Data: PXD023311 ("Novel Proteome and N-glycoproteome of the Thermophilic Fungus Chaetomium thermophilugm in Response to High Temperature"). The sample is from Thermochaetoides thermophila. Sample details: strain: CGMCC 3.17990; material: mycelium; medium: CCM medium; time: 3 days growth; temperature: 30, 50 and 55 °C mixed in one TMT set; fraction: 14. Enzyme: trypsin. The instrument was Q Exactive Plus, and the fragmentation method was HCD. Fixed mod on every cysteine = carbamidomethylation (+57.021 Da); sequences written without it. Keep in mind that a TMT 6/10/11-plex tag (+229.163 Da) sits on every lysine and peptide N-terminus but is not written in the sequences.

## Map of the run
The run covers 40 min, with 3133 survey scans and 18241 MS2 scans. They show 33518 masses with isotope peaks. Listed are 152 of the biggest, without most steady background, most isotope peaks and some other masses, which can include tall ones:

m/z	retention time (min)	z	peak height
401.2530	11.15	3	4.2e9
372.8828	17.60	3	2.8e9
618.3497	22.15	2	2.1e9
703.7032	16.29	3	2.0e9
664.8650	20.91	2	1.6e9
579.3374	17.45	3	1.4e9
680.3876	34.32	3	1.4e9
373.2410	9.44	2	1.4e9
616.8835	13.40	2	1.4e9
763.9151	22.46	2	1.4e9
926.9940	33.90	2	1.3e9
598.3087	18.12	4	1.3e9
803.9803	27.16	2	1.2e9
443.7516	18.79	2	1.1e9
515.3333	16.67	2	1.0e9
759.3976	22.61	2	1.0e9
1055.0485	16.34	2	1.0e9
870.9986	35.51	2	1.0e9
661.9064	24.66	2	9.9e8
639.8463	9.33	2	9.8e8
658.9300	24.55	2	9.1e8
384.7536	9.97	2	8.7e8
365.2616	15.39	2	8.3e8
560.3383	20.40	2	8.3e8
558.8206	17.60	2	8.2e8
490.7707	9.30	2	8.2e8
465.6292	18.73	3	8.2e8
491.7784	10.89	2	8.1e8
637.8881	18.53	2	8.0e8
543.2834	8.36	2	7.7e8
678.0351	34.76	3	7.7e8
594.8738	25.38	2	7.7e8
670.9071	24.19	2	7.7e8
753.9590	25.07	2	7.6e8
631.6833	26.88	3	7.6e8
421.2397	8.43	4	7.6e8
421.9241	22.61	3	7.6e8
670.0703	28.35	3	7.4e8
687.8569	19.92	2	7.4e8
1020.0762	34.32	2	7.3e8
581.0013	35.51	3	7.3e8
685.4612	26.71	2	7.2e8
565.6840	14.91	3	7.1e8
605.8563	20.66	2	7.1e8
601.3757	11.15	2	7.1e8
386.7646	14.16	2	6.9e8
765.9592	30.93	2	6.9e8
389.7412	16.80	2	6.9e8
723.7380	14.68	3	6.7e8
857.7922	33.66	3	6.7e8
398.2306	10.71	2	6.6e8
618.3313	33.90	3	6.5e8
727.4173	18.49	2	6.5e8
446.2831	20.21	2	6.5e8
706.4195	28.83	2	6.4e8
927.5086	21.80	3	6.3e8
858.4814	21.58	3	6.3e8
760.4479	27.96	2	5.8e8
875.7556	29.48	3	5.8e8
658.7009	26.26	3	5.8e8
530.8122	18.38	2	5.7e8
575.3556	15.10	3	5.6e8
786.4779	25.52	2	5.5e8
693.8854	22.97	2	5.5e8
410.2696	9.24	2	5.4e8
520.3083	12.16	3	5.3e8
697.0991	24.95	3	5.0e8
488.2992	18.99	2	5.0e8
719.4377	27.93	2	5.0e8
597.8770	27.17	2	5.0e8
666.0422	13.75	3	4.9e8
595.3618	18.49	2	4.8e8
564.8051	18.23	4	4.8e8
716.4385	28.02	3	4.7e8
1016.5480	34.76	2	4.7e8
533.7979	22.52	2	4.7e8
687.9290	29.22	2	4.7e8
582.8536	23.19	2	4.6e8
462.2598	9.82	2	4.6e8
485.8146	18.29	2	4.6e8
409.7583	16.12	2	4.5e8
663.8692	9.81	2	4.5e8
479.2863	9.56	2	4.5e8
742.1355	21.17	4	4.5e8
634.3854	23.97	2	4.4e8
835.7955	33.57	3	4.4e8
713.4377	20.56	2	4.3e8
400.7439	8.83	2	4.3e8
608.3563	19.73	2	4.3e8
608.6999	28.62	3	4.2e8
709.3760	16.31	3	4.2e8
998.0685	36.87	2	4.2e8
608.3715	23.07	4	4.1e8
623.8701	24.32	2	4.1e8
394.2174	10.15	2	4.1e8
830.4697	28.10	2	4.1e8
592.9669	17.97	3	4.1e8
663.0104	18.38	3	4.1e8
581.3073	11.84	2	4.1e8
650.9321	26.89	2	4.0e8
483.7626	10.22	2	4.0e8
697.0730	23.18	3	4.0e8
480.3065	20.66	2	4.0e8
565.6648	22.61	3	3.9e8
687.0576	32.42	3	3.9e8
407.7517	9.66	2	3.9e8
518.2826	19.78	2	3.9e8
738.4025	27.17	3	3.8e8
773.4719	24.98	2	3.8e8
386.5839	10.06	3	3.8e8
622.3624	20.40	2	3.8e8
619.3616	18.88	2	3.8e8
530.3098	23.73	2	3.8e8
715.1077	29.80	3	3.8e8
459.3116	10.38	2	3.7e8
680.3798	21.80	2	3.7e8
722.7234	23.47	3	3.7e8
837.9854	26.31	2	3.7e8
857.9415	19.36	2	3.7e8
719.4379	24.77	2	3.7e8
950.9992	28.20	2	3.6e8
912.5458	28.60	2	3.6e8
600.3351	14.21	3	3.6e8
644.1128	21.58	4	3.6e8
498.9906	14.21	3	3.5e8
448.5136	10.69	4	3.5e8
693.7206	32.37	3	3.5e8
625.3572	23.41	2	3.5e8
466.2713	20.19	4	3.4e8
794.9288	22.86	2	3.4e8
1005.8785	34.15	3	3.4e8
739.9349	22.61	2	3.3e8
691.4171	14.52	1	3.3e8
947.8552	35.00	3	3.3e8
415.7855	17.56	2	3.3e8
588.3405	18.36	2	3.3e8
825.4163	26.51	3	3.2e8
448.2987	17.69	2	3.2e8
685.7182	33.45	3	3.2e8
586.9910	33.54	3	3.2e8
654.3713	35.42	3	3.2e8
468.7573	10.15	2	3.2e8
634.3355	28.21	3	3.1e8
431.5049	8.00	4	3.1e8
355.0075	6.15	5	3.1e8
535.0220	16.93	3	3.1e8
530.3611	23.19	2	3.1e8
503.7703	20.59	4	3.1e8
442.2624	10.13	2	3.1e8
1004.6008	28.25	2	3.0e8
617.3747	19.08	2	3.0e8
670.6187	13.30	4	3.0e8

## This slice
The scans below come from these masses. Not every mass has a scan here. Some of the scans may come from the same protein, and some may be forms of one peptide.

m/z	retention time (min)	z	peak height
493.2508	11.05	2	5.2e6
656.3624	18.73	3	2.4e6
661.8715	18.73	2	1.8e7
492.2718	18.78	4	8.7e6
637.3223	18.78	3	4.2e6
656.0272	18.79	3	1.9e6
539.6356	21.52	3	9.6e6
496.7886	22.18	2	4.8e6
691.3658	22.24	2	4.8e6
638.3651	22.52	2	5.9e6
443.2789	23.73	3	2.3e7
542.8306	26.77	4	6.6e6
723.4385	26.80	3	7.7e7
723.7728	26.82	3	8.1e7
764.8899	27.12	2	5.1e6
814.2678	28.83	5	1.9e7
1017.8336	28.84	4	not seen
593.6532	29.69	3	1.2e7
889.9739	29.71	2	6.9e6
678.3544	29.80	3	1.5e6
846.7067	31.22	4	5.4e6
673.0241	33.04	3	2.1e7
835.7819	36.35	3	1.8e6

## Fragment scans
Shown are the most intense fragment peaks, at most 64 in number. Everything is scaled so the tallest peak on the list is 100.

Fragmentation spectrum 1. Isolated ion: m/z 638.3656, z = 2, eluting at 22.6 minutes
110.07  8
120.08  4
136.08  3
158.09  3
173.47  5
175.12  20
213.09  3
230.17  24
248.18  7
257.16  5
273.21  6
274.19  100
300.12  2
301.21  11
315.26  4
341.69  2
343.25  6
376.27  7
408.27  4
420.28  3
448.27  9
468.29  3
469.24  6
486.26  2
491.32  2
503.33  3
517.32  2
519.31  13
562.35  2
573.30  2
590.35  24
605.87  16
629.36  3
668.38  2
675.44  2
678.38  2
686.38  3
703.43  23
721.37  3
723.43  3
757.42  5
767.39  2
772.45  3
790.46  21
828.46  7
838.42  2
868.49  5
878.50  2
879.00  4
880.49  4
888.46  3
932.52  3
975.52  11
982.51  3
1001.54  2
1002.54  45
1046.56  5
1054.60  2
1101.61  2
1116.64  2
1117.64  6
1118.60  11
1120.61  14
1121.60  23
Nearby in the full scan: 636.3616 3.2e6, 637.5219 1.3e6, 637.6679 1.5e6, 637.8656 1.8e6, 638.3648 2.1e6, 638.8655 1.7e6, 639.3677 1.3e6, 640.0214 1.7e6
Proposed sequence: AFAALSPDVR - confident, 99%
Source protein: Alpha-1,3/1,6-mannosyltransferase ALG2 (CTHT_0007110, G0RYL4, Chaetomium thermophilum)
Fragment matches:
y2 274.19
b8 1002.54
intact tag 230.17
b4 590.35
b5 703.43
b6 790.46
y1 175.12
b3 519.31
b1 301.21
y9 975.52
b2 448.27
y8 828.46
y4-NH3 469.24
a1 273.21
y7 757.42
y2-NH3 257.16
imm F 120.08
a2 420.28
b6-H2O 772.45
y1-NH3 158.09
int. PD 213.09
y6 686.38
prec-H2O(2+) 629.36
y5 573.30
y4 486.26
a3 491.32
int. SPD 300.12
b9 1101.61
a4 562.35

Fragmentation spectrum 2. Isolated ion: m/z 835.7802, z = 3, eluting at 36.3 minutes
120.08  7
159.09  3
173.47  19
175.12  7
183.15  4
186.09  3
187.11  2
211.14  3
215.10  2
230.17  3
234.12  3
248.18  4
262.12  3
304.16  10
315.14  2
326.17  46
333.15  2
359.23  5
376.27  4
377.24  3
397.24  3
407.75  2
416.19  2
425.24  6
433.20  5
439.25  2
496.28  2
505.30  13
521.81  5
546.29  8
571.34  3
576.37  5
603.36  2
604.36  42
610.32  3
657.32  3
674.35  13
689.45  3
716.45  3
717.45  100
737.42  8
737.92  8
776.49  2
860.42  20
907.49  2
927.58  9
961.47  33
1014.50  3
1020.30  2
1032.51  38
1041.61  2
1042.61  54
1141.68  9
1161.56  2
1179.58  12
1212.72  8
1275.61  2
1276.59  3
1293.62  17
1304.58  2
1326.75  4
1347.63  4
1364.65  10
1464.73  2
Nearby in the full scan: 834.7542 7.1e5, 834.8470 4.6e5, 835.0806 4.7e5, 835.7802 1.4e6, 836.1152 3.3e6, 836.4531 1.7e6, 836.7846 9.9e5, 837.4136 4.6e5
Proposed sequence: FQVLPLDVANFATWQLEER - confident, 99%
Source protein: tRNA (adenine(58)-N(1))-methyltransferase non-catalytic subunit TRM6 (CTHT_0020790, G0S3F1, Chaetomium thermophilum)
Fragment matches:
b4 717.45
b7 1042.61
int. PLD 326.17
b3 604.36
y8 1032.51
y7 961.47
y6 860.42
y10 1293.62
b2 505.30
y5 674.35
y9 1179.58
y11 1364.65
y2 304.16
b6 927.58
b8 1141.68
y4 546.29
b9 1212.72
y1 175.12
imm F 120.08
int. PLDV 425.24
a3 576.37
y3 433.20
y11-NH3 1347.63
int. LP-CO 183.15
b10 1326.75
y5-NH3 657.32
int. AN 186.09
y8-H2O 1014.50
int. PLDVAN 610.32
a4 689.45
y10-NH3 1276.59
imm W 159.09
int. NF-CO 234.12
intact tag 230.17
b1 377.24
int. LP 211.14
int. NF 262.12
int. DV 215.10
int. DV-CO 187.11
int. LPLD 439.25
y10-H2O 1275.61
int. ANF 333.15
y9-H2O 1161.56
int. WQ 315.14
int. TWQ 416.19
int. PLDVA 496.28

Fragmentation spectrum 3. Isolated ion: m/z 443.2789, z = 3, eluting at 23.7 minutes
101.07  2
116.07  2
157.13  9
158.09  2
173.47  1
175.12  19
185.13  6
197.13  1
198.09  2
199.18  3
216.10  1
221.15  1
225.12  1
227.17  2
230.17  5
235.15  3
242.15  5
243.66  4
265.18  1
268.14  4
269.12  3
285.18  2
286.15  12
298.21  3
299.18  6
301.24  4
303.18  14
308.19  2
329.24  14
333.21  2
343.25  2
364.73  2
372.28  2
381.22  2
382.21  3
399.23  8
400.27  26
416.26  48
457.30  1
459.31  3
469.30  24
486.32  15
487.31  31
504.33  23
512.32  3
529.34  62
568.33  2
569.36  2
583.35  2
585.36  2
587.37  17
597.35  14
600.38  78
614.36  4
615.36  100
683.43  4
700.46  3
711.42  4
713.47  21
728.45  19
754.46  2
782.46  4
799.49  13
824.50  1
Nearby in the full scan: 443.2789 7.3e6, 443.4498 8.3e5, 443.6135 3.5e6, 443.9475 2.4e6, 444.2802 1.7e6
Proposed sequence: VASQLAILQR - confident, 99%
Source protein: Aspartate aminotransferase (CTHT_0031520, G0S4M3, Chaetomium thermophilum)
Fragment matches:
b4 615.36
y5 600.38
y4 529.34
y3 416.26
b3 487.31
b2 400.27
b3-H2O 469.30
y6 713.47
b5 728.45
y1 175.12
a4 587.37
b4-H2O 597.35
b1 329.24
y2 303.18
b6 799.49
y2-NH3 286.15
int. LA-CO 157.13
y3-NH3 399.23
int. LA 185.13
int. QL 242.15
intact tag 230.17
b6-NH3 782.46
a1 301.24
b5-NH3 711.42
a3 459.31
y4-NH3 512.32
a5 700.46
int. IL-CO 199.18
int. LAI 298.21
int. SQ-H2O 198.09
y1-NH3 158.09
y5-NH3 583.35
imm Q 101.07
a2 372.28
int. IL 227.17
y4(2+) 265.18
y7-NH3 824.50
int. SQ 216.10

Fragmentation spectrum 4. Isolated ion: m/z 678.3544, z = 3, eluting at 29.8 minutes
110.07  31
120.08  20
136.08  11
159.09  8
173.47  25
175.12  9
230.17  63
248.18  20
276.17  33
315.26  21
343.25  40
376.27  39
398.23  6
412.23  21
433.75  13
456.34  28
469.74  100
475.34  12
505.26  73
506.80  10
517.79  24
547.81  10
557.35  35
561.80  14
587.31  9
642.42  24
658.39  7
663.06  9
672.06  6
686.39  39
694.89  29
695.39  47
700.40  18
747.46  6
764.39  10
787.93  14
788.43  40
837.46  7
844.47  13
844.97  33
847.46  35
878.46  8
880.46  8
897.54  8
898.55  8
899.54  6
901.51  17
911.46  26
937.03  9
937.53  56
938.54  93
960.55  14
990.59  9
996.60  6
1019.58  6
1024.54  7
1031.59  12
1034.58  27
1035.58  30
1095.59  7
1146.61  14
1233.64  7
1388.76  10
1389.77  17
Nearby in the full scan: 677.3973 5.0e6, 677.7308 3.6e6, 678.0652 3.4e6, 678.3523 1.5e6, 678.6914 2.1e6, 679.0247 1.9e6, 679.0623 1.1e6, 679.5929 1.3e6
Proposed sequence: LVDEHDAIFLLM(ox)DTR - confident, 99%
Source protein: Ubiquitin-like modifier-activating enzyme ATG7 (CTHT_0052280, G0SDM2, Chaetomium thermophilum)
Fragment matches:
b6(2+) 469.74
b7(2+) 505.26
intact tag 230.17
b1 343.25
b4 686.39
b3 557.35
y7-CH4SO 847.46
y2 276.17
imm H 110.07
y7 911.46
a1 315.26
b5(2+) 412.23
imm F 120.08
y6-CH4SO 700.40
y8-CH4SO 960.55
b8(2+) 561.80
y10-CH4SO 1146.61
y6 764.39
y5-CH4SO 587.31
y1 175.12
y8 1024.54
a4 658.39
y9 1095.59

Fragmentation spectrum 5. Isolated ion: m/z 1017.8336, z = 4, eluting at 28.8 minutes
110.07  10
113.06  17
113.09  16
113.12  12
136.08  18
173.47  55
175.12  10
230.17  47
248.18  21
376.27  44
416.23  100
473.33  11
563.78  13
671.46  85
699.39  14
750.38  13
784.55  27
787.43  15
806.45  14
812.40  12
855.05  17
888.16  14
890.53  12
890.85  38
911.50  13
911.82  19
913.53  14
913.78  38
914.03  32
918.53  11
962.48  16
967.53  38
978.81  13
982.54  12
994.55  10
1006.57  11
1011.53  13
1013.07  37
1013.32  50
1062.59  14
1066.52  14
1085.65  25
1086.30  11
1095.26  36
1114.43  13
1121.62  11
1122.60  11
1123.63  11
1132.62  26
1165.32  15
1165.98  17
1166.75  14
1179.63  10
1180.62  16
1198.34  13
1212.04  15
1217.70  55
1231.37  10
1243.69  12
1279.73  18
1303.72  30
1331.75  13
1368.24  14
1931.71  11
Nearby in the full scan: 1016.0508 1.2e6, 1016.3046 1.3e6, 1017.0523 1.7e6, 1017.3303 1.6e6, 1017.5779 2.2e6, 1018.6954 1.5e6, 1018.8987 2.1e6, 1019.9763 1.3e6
Proposed sequence: ADPSPDKIDLGIGAYRDDNAKPWVLPVVK as its M+2 isotope - probable, 90%
Source protein: Aspartate aminotransferase (CTHT_0031520, G0S4M3, Chaetomium thermophilum)
Fragment matches:
b2 416.23
y4 671.46
y27(3+) 1217.70
prec-NH3(4+)+i 1013.32
intact tag 230.17
y1 376.27
y27(4+)+i 913.78
b21(3+) 967.53
prec-NH3(4+) 1013.07
y27(4+)+2i 914.03
y5 784.55
b25(3+) 1132.62
y23(3+) 1085.65
imm Y 136.08
y11(2+) 855.05
y8 1166.75
y27(4+) 913.53
b9(2+) 699.39
y20(3+) 890.53
b6 812.40
b18(2+) 1179.63

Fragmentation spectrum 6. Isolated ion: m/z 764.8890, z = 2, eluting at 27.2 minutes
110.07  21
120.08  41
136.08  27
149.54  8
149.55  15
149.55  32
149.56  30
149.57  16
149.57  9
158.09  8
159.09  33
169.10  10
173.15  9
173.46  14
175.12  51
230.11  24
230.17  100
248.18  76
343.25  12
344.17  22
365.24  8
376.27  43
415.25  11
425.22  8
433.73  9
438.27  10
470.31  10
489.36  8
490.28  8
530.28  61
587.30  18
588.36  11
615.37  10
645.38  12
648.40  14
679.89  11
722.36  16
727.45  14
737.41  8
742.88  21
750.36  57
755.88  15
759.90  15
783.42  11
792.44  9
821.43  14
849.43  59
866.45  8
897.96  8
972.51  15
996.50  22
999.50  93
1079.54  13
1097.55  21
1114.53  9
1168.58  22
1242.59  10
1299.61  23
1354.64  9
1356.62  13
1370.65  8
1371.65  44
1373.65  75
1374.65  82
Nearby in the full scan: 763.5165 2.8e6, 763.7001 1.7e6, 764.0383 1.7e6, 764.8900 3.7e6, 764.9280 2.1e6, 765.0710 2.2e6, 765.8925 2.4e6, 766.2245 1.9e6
Proposed sequence: GGADGYVFTAWR - confident, 99%
Source protein: tRNA (adenine(58)-N(1))-methyltransferase non-catalytic subunit TRM6 (CTHT_0020790, G0S3F1, Chaetomium thermophilum)
Fragment matches:
intact tag 230.17
y8 999.50
b4 530.28
b7 849.43
b6 750.36
y1 175.12
imm F 120.08
imm W 159.09
imm Y 136.08
b10 1168.58
b8 996.50
y2-NH3 344.17
b9 1097.55
b5 587.30
a6 722.36
prec-H2O(2+) 755.88
a7 821.43
b9-H2O 1079.54
b3 415.25
y11 1242.59
y9 1114.53
y1-NH3 158.09

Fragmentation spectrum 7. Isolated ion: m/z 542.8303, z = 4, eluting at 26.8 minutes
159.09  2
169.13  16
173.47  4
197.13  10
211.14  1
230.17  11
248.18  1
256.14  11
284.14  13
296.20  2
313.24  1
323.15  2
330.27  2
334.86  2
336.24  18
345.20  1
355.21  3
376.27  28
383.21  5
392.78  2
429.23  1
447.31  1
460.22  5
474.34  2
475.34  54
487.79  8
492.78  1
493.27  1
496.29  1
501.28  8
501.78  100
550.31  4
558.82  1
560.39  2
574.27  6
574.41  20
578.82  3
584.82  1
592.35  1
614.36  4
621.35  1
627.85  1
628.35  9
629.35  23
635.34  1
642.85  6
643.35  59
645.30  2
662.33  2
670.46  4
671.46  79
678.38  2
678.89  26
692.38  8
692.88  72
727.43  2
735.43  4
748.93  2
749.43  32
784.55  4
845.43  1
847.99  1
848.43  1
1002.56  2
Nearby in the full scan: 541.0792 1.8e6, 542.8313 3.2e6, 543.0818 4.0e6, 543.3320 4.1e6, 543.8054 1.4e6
Proposed sequence: DDNAKPWVLPVVK - confident, 99%
Source protein: Aspartate aminotransferase (CTHT_0031520, G0S4M3, Chaetomium thermophilum)
Fragment matches:
b5(2+) 501.78
y4 671.46
b8(2+) 692.88
b7(2+) 643.35
y2 475.34
b9(2+) 749.43
y1 376.27
y3 574.41
y4(2+) 336.24
int. PV-CO 169.13
int. PW 284.14
intact tag 230.17
int. PW-CO 256.14
int. PV 197.13
b3 574.27
int. PWV 383.21
b2 460.22
b6(2+) 550.31
y5 784.55
b4 645.30
b5 1002.56
imm W 159.09
int. PVV 296.20
y5(2+) 392.78
b1 345.20
b5-NH3(2+) 493.27
int. LP 211.14
b5-H2O(2+) 492.78
int. PWVL 496.29

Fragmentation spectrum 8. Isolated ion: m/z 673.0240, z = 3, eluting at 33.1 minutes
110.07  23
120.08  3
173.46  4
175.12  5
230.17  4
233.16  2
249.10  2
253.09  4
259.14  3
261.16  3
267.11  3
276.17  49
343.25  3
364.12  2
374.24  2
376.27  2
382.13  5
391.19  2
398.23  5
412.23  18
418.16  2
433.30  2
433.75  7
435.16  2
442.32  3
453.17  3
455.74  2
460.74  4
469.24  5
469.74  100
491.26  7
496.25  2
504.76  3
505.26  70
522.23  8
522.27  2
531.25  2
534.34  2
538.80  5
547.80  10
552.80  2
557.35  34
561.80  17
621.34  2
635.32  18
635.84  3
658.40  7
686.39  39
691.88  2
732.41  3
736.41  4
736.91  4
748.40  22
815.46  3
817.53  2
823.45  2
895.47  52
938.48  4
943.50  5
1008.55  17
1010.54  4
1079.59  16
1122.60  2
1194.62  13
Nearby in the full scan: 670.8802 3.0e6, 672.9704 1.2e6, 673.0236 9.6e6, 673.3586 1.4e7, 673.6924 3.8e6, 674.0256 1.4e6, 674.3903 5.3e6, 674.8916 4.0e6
Compared with scan 4, this peptide measures about 15.99 Da lighter. Shared peaks include that scan's b3, b4, b5(2+), b6(2+), b7(2+), b8(2+), y1 and y2. Moved by the same mass: scan 4's y6 to 748.40, y7 to 895.47, y8 to 1008.55, y9 to 1079.59.
Proposed sequence: LVDEHDAIFLLMDTR - confident, 99%
Source protein: Ubiquitin-like modifier-activating enzyme ATG7 (CTHT_0052280, G0SDM2, Chaetomium thermophilum)
Fragment matches:
b6(2+) 469.74
b7(2+) 505.26
y7 895.47
y2 276.17
b4 686.39
b3 557.35
imm H 110.07
y6 748.40
y5 635.32
b5(2+) 412.23
b8(2+) 561.80
y8 1008.55
y9 1079.59
y10 1194.62
y4 522.23
a4 658.40
y1 175.12
int. DEH 382.13
int. HD 253.09
intact tag 230.17
b6 938.48
b6-H2O(2+) 460.74
int. IF 261.16
imm F 120.08
int. EH 267.11
b1 343.25
int. EHDA 453.17
y2-NH3 259.14
b2 442.32
y3 391.19
b7-H2O(2+) 496.25
b5 823.45
int. IFL 374.24
int. IF-CO 233.16
int. EH-H2O 249.10
int. DEH-H2O 364.12
b8-H2O(2+) 552.80
b8 1122.60
b10(2+) 691.88

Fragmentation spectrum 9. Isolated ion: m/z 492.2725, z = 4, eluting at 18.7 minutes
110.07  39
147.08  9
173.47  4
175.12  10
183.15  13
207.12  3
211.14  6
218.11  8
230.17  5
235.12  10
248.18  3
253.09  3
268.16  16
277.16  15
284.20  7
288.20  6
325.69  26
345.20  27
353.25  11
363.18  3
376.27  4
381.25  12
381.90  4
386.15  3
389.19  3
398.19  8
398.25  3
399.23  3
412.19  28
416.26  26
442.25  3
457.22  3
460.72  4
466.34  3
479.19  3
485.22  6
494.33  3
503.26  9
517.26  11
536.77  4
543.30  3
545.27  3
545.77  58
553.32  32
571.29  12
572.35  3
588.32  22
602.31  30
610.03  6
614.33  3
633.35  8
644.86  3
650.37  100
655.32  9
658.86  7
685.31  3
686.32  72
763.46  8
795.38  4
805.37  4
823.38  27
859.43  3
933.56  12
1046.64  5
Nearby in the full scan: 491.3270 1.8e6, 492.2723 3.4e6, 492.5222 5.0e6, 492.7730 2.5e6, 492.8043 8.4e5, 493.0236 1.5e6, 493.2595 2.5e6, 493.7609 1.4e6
Proposed sequence: DPEDHPLGLIPHQIR - confident, 99%
Source protein: Ubiquitin-like modifier-activating enzyme ATG7 (CTHT_0052280, G0SDM2, Chaetomium thermophilum)
Fragment matches:
y5 650.37
b4 686.32
b8(2+) 545.77
imm H 110.07
y4 553.32
b9(2+) 602.31
b5(2+) 412.19
b5 823.38
b1 345.20
y5(2+) 325.69
y3 416.26
int. PLG 268.16
y4(2+) 277.16
int. PL-CO 183.15
y8 933.56
b3 571.29
int. PLGL 381.25
b7(2+) 517.26
y1 175.12
int. HP 235.12
y6 763.46
y5-NH3 633.35
b10(2+) 658.86
int. LGL 284.20
y2 288.20
int. PL 211.14
intact tag 230.17
y9 1046.64
a5 795.38
b6(2+) 460.72
b5-H2O 805.37
y10(3+) 381.90
b8-H2O(2+) 536.77
y10(2+) 572.35
int. PHQ 363.18
y3-NH3 399.23
int. PEDH 479.19
a3 543.30
int. DH 253.09
int. PLGLI 494.33
int. HP-CO 207.12
y3-H2O 398.25
b2 442.25

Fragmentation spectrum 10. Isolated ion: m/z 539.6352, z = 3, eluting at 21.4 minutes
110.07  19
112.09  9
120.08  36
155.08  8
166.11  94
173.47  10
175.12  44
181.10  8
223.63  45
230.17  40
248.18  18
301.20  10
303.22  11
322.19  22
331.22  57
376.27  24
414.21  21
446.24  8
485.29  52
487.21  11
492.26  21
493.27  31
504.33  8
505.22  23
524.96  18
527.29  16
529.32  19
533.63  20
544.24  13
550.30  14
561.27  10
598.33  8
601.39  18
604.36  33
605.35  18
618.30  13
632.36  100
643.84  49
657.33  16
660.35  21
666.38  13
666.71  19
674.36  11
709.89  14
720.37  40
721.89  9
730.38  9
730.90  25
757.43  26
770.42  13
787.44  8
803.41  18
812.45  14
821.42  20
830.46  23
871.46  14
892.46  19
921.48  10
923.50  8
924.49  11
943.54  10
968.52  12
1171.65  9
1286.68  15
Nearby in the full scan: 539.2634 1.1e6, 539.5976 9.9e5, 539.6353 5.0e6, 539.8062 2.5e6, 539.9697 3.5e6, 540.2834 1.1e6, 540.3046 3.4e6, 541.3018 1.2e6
Proposed sequence: TPGFPTLIDDRR - confident, 99%
Source protein: Terpene cyclase/mutase family member (CTHT_0027770, G0S783, Chaetomium thermophilum)
Fragment matches:
b4 632.36
y2(2+) 166.11
b1 331.22
b3 485.29
y11(2+) 643.84
y3(2+) 223.63
y1 175.12
intact tag 230.17
imm F 120.08
a4 604.36
y8(2+) 493.27
b6 830.46
prec-H2O(3+) 533.63
y5-NH3 657.33
b10 1286.68
y7-NH3 871.46
b6-H2O 812.45
y6-NH3 770.42
y4-NH3 544.24
y8-NH3 968.52
a1 303.22
y5 674.36
y4 561.27
b7 943.54
b11(2+) 721.89
imm R-NH3 112.09
b9 1171.65
y3 446.24
y6 787.44
int. PG 155.08

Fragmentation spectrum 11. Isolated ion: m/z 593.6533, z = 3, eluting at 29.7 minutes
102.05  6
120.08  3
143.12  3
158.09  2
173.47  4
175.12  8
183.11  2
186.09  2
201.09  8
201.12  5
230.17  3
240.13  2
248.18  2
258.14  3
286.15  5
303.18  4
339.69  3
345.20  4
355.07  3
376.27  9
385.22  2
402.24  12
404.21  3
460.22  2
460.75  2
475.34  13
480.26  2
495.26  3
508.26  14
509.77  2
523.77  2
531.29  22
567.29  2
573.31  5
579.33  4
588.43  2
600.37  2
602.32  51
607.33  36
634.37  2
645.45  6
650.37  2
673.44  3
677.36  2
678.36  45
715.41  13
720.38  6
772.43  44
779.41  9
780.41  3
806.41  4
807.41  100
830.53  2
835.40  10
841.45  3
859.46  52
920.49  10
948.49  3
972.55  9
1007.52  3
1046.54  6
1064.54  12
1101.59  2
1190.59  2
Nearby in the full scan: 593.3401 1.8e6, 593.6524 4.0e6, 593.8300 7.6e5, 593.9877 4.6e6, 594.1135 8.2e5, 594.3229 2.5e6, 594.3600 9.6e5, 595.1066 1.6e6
Proposed sequence: DYVAELSGLAEVQR - confident, 99%
Source protein: Ubiquitin-like modifier-activating enzyme ATG7 (CTHT_0052280, G0SDM2, Chaetomium thermophilum)
Fragment matches:
b5 807.41
y8 859.46
y5 602.32
b4 678.36
y7 772.43
b3 607.33
y4 531.29
b2 508.26
y6 715.41
y3 402.24
b8 1064.54
b6 920.49
a5 779.41
y9 972.55
y1 175.12
int. AE 201.09
imm E 102.05
b8-H2O 1046.54
int. LS 201.12
y2-NH3 286.15
b1 345.20
a3 579.33
y2 303.18
y8-H2O 841.45
int. LSG 258.14
intact tag 230.17
b7 1007.52
a2 480.26
int. LS-H2O 183.11
int. LSG-H2O 240.13
y1-NH3 158.09
y10 1101.59
a4 650.37
y3-NH3 385.22

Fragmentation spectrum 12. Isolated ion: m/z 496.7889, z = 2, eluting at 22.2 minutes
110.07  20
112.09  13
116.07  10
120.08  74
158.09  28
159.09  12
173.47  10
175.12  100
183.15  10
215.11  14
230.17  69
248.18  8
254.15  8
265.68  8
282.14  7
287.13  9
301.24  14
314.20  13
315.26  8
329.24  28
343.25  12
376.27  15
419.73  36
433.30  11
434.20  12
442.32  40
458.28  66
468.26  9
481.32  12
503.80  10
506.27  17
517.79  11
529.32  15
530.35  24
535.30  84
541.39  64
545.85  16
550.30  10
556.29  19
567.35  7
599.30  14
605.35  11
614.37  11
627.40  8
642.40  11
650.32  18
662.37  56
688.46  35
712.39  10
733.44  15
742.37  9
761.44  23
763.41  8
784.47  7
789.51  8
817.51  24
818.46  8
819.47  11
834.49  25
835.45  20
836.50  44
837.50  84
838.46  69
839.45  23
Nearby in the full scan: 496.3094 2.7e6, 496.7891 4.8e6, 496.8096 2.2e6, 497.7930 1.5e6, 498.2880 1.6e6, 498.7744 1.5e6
Proposed sequence: LDFGVGR - confident, 99%
Source protein: 3'(2'),5'-bisphosphate nucleotidase (CTHT_0043470, G0S8U6, Chaetomium thermophilum)
Fragment matches:
y1 175.12
y5 535.30
imm F 120.08
intact tag 230.17
b2 458.28
b4 662.37
y1-NH3 158.09
b5 761.44
y6 650.32
a5 733.44
y2-NH3 215.11
imm R-NH3 112.09
b1 343.25
b3 605.35
b6 818.46
a1 315.26

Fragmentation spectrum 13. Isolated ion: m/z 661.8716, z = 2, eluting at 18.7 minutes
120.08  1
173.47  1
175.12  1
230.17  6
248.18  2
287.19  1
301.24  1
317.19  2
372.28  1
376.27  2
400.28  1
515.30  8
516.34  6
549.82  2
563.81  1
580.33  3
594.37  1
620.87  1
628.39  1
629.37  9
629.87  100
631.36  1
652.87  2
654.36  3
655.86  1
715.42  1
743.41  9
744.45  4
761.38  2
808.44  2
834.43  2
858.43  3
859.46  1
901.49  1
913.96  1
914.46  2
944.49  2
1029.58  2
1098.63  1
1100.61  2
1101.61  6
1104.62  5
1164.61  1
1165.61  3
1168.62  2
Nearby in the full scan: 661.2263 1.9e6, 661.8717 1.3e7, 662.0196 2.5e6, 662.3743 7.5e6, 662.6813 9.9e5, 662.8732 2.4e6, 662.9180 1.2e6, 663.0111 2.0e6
Proposed sequence: GLDLDGM(ox)K - probable, 90%
Source protein: Aspartate aminotransferase (CTHT_0031520, G0S4M3, Chaetomium thermophilum)
Fragment matches:
prec-CH4SO(2+) 629.87
b5 743.41
b3 515.30
y3-CH4SO 516.34
intact tag 230.17
y5-CH4SO 744.45
y3 580.33
prec-H2O(2+) 652.87
y1 376.27
y5 808.44
b4 628.39
y4-CH4SO 631.36
b2 400.28
a2 372.28
b1 287.19
a5 715.42

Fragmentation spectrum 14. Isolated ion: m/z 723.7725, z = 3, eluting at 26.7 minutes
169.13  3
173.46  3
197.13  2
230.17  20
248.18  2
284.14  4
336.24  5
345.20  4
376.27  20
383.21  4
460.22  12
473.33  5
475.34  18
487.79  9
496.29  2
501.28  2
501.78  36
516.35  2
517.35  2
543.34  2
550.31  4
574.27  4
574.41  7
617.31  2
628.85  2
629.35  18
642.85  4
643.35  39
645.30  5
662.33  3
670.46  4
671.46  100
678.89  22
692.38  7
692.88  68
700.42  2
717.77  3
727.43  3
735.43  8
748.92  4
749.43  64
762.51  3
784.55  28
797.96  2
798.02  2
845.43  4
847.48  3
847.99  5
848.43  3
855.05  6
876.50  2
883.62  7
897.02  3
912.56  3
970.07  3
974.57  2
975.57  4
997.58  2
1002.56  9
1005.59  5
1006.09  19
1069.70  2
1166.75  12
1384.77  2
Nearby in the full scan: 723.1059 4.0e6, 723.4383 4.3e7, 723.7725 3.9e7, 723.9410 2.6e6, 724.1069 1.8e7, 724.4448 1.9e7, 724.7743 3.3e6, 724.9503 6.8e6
Proposed sequence: DDNAKPWVLPVVK as its M+1 isotope - confident, 99%
Source protein: Aspartate aminotransferase (CTHT_0031520, G0S4M3, Chaetomium thermophilum)
Fragment matches:
y4 671.46
b8(2+) 692.88
b9(2+) 749.43
b7(2+) 643.35
b5(2+) 501.78
y5 784.55
intact tag 230.17
y1 376.27
y2 475.34
y8 1166.75
b2 460.22
b5 1002.56
y6 883.62
y3 574.41
y11(2+) 855.05
b11(2+)+i 847.99
b4 645.30
y4(2+) 336.24
b1 345.20
int. PWV 383.21
a5+i 975.57
b6(2+) 550.31
b3 574.27
int. PW 284.14
prec-NH3(3+) 717.77
b11(2+) 847.48
y12(2+) 912.56
y9(2+) 762.51
b12(2+) 897.02
int. PV-CO 169.13
int. PV 197.13
a5 974.57
int. NAK 543.34
b8 1384.77
a4 617.31
int. PWVL 496.29
y10(2+) 798.02
y7 1069.70
b10(2+) 797.96

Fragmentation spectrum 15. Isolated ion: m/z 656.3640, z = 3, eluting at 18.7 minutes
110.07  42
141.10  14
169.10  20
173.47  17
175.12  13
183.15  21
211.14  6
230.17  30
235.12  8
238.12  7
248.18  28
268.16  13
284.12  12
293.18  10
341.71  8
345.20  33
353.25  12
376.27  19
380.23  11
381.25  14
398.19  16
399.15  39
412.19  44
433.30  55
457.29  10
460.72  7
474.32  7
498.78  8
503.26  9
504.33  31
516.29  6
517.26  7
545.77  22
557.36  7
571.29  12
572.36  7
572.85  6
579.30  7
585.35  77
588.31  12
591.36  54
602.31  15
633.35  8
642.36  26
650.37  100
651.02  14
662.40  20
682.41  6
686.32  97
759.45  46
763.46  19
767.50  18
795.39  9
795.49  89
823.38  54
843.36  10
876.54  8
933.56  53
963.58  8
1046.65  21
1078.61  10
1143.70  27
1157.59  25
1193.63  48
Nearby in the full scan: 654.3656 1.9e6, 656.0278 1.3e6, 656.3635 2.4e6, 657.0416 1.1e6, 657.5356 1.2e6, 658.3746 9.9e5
Proposed sequence: DPEDHPLGLIPHQIR as its M+1 isotope - confident, 99%
Source protein: Ubiquitin-like modifier-activating enzyme ATG7 (CTHT_0052280, G0SDM2, Chaetomium thermophilum)
Fragment matches:
y5 650.37
b4 686.32
b5 823.38
y8 933.56
b5(2+) 412.19
imm H 110.07
b1 345.20
intact tag 230.17
y10 1143.70
b8(2+) 545.77
y9 1046.65
y6 763.46
b9(2+) 602.31
int. PLGL 381.25
int. PLG 268.16
y1 175.12
b3 571.29
a5 795.39
y7 876.54
y5-NH3 633.35
b6(2+) 460.72
b7(2+) 517.26

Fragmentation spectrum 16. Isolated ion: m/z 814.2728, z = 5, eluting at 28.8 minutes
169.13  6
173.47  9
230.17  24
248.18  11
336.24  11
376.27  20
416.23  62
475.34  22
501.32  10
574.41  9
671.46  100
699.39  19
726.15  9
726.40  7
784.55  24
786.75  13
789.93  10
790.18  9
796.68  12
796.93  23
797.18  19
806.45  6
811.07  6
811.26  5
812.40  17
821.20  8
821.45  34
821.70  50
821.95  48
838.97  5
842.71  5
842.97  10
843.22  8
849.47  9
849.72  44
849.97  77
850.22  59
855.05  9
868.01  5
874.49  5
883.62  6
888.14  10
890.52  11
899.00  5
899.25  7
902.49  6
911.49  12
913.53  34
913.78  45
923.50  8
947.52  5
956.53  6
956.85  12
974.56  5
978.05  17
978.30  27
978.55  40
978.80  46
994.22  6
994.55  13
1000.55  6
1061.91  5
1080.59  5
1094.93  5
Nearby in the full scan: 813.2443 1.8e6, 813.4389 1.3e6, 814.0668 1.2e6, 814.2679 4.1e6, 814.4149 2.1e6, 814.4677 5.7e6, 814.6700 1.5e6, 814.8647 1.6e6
Proposed sequence: ADPSPDKIDLGIGAYRDDNAKPWVLPVVK as its M+1 isotope - probable, 85%
Source protein: Aspartate aminotransferase (CTHT_0031520, G0S4M3, Chaetomium thermophilum)
Fragment matches:
y4 671.46
b2 416.23
y5 784.55
intact tag 230.17
y2 475.34
y1 376.27
b9(2+) 699.39
b6 812.40
b18(3+) 786.75
y20(3+) 890.52
y4(2+) 336.24
y11(2+) 855.05
y3 574.41
y6 883.62
b23(3+) 1061.91
b24(3+) 1094.93

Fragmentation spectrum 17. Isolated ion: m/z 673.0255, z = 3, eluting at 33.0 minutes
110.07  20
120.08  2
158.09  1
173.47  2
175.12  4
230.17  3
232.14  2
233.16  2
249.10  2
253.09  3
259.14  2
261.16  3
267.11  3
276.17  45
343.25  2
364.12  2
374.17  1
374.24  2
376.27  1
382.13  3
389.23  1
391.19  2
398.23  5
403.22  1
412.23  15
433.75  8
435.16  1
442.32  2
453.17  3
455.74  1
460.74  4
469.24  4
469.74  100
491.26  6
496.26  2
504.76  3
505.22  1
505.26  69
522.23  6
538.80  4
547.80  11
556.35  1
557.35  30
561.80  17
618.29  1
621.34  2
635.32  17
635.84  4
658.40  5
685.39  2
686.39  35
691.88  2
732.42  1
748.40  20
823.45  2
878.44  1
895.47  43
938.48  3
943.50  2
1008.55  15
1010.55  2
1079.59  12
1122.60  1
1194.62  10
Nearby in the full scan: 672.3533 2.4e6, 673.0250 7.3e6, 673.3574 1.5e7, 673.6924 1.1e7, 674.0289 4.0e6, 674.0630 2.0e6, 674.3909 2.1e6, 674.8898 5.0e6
The same precursor as scan 8 and at about the same time. Shared peaks include that scan's y3, y4, y5, y6, y7, y8, y9 and y10.
Proposed sequence: LVDEHDAIFLLMDTR - confident, 99%
Source protein: Ubiquitin-like modifier-activating enzyme ATG7 (CTHT_0052280, G0SDM2, Chaetomium thermophilum)
Fragment matches:
b6(2+) 469.74
b7(2+) 505.26
y2 276.17
y7 895.47
b4 686.39
b3 557.35
y6 748.40
imm H 110.07
y5 635.32
b8(2+) 561.80
b5(2+) 412.23
y8 1008.55
y9 1079.59
y10 1194.62
y4 522.23
a4 658.40
y1 175.12
b6-H2O(2+) 460.74
int. HD 253.09
int. DEH 382.13
b6 938.48
int. EH 267.11
int. IF 261.16
intact tag 230.17
int. EHDA 453.17
imm F 120.08
b1 343.25
y3 391.19
b2 442.32
b7-H2O(2+) 496.26
int. DEH-H2O 364.12
y2-NH3 259.14
int. IFL 374.24
int. IF-CO 233.16
b10(2+) 691.88
int. EH-H2O 249.10
b5 823.45
y3-NH3 374.17
b8 1122.60
y5-NH3 618.29
b5-H2O(2+) 403.22
y1-NH3 158.09
y7-NH3 878.44

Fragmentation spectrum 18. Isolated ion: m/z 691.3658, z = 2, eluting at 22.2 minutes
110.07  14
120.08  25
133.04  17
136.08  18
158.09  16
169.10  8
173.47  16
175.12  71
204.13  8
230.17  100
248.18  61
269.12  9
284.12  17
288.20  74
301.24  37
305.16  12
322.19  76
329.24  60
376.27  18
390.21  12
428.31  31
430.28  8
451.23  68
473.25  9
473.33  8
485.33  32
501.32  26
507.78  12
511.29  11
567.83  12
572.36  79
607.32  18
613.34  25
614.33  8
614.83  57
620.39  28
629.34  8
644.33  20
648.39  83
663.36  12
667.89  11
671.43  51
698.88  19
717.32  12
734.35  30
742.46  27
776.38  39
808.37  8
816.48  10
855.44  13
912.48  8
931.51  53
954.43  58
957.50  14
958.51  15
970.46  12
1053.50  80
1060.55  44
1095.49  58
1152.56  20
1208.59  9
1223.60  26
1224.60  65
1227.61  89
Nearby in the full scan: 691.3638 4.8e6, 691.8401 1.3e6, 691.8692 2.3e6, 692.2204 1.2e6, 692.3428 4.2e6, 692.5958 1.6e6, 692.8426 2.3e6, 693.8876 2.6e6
Proposed sequence: VVGYPADEFR - confident, 99%
Source protein: Elongation of fatty acids protein (CTHT_0028400, G0S7J8, Chaetomium thermophilum)
Fragment matches:
intact tag 230.17
b4 648.39
y9 1053.50
y2 322.19
y1 175.12
y3 451.23
b1 329.24
y8 954.43
b7 931.51
b8 1060.55
a1 301.24
b3 485.33
b2 428.31
y6 734.35
a4 620.39
imm F 120.08
imm Y 136.08
int. PAD 284.12
y1-NH3 158.09
y2-NH3 305.16
y6-NH3 717.32
b6 816.48
int. PA 169.10

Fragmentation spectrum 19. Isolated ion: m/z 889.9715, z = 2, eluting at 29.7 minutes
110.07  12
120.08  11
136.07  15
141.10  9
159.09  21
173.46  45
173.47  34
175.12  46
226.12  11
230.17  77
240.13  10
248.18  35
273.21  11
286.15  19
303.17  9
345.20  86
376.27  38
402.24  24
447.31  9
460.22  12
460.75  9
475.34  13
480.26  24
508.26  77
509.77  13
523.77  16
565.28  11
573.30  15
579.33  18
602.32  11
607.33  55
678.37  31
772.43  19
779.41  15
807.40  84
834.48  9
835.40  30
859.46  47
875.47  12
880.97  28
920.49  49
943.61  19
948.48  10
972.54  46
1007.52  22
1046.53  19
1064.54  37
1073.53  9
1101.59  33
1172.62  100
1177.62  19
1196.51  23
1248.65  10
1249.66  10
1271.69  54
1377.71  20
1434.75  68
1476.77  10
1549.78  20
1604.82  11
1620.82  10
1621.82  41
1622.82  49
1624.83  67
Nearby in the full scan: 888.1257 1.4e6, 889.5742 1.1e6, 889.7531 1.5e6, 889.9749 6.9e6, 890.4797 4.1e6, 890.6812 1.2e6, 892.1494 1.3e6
Same neutral mass as scan 11, in a different charge state and at about the same time. Shared peaks include scan 11's y1, y2, y3, y5, y7, y8, y9 and y10.
Proposed sequence: DYVAELSGLAEVQR - confident, 99%
Source protein: Ubiquitin-like modifier-activating enzyme ATG7 (CTHT_0052280, G0SDM2, Chaetomium thermophilum)
Fragment matches:
y11 1172.62
b1 345.20
b5 807.40
intact tag 230.17
b2 508.26
y13 1434.75
b3 607.33
y12 1271.69
b6 920.49
y8 859.46
y9 972.54
y1 175.12
b8 1064.54
y10 1101.59
b4 678.37
prec-H2O(2+) 880.97
a2 480.26
y3 402.24
b7 1007.52
b11 1377.71
b9 1177.62
y7 772.43
b8-H2O 1046.53
y2-NH3 286.15
a3 579.33
a5 779.41
imm Y 136.07
b13 1604.82
y5 602.32
b10+i 1249.66
b12 1476.77
b10 1248.65
y2 303.17

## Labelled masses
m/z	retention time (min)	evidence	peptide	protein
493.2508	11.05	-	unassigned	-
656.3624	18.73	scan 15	DPEDHPLGLIPHQIR as its M+1 isotope	Ubiquitin-like modifier-activating enzyme ATG7 (G0SDM2)
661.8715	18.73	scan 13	GLDLDGM(ox)K	Aspartate aminotransferase (G0S4M3)
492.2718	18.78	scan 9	DPEDHPLGLIPHQIR	Ubiquitin-like modifier-activating enzyme ATG7 (G0SDM2)
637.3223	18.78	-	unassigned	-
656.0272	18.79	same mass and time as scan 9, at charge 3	DPEDHPLGLIPHQIR	Ubiquitin-like modifier-activating enzyme ATG7 (G0SDM2)
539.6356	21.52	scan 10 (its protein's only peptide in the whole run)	TPGFPTLIDDRR	Terpene cyclase/mutase family member (G0S783) (rests on one peptide)
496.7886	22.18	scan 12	LDFGVGR	3'(2'),5'-bisphosphate nucleotidase (G0S8U6)
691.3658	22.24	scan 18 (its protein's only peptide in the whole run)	VVGYPADEFR	Elongation of fatty acids protein (G0S7J8) (rests on one peptide)
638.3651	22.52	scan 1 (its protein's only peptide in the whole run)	AFAALSPDVR	Alpha-1,3/1,6-mannosyltransferase ALG2 (G0RYL4) (rests on one peptide)
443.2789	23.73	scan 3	VASQLAILQR	Aspartate aminotransferase (G0S4M3)
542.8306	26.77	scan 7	DDNAKPWVLPVVK	Aspartate aminotransferase (G0S4M3)
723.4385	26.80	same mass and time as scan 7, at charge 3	DDNAKPWVLPVVK	Aspartate aminotransferase (G0S4M3)
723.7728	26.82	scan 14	DDNAKPWVLPVVK as its M+1 isotope	Aspartate aminotransferase (G0S4M3)
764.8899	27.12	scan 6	GGADGYVFTAWR	tRNA (adenine(58)-N(1))-methyltransferase non-catalytic subunit TRM6 (G0S3F1)
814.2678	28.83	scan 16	ADPSPDKIDLGIGAYRDDNAKPWVLPVVK as its M+1 isotope	Aspartate aminotransferase (G0S4M3)
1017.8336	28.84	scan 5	ADPSPDKIDLGIGAYRDDNAKPWVLPVVK as its M+2 isotope	Aspartate aminotransferase (G0S4M3)
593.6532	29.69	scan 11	DYVAELSGLAEVQR	Ubiquitin-like modifier-activating enzyme ATG7 (G0SDM2)
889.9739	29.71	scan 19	DYVAELSGLAEVQR	Ubiquitin-like modifier-activating enzyme ATG7 (G0SDM2)
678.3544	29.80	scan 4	LVDEHDAIFLLM(ox)DTR	Ubiquitin-like modifier-activating enzyme ATG7 (G0SDM2)
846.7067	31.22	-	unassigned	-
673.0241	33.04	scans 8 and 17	LVDEHDAIFLLMDTR	Ubiquitin-like modifier-activating enzyme ATG7 (G0SDM2)
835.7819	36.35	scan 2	FQVLPLDVANFATWQLEER	tRNA (adenine(58)-N(1))-methyltransferase non-catalytic subunit TRM6 (G0S3F1)

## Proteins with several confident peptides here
- Scans 2 and 6: 2 peptides of tRNA (adenine(58)-N(1))-methyltransferase non-catalytic subunit TRM6 (CTHT_0020790, G0S3F1, Chaetomium thermophilum). These scans cover residues 195-213 and 574-585 of its 622 residues.
- Scans 3, 5, 7, 13, 14 and 16: 4 peptides of Aspartate aminotransferase (CTHT_0031520, G0S4M3, Chaetomium thermophilum). These scans cover residues 63-91, 202-209 and 322-331 of its 450 residues.
- Scans 4, 8, 9, 11, 15, 17 and 19: 3 peptides of Ubiquitin-like modifier-activating enzyme ATG7 (CTHT_0052280, G0SDM2, Chaetomium thermophilum). These scans cover residues 468-482, 597-611 and 657-670 of its 699 residues.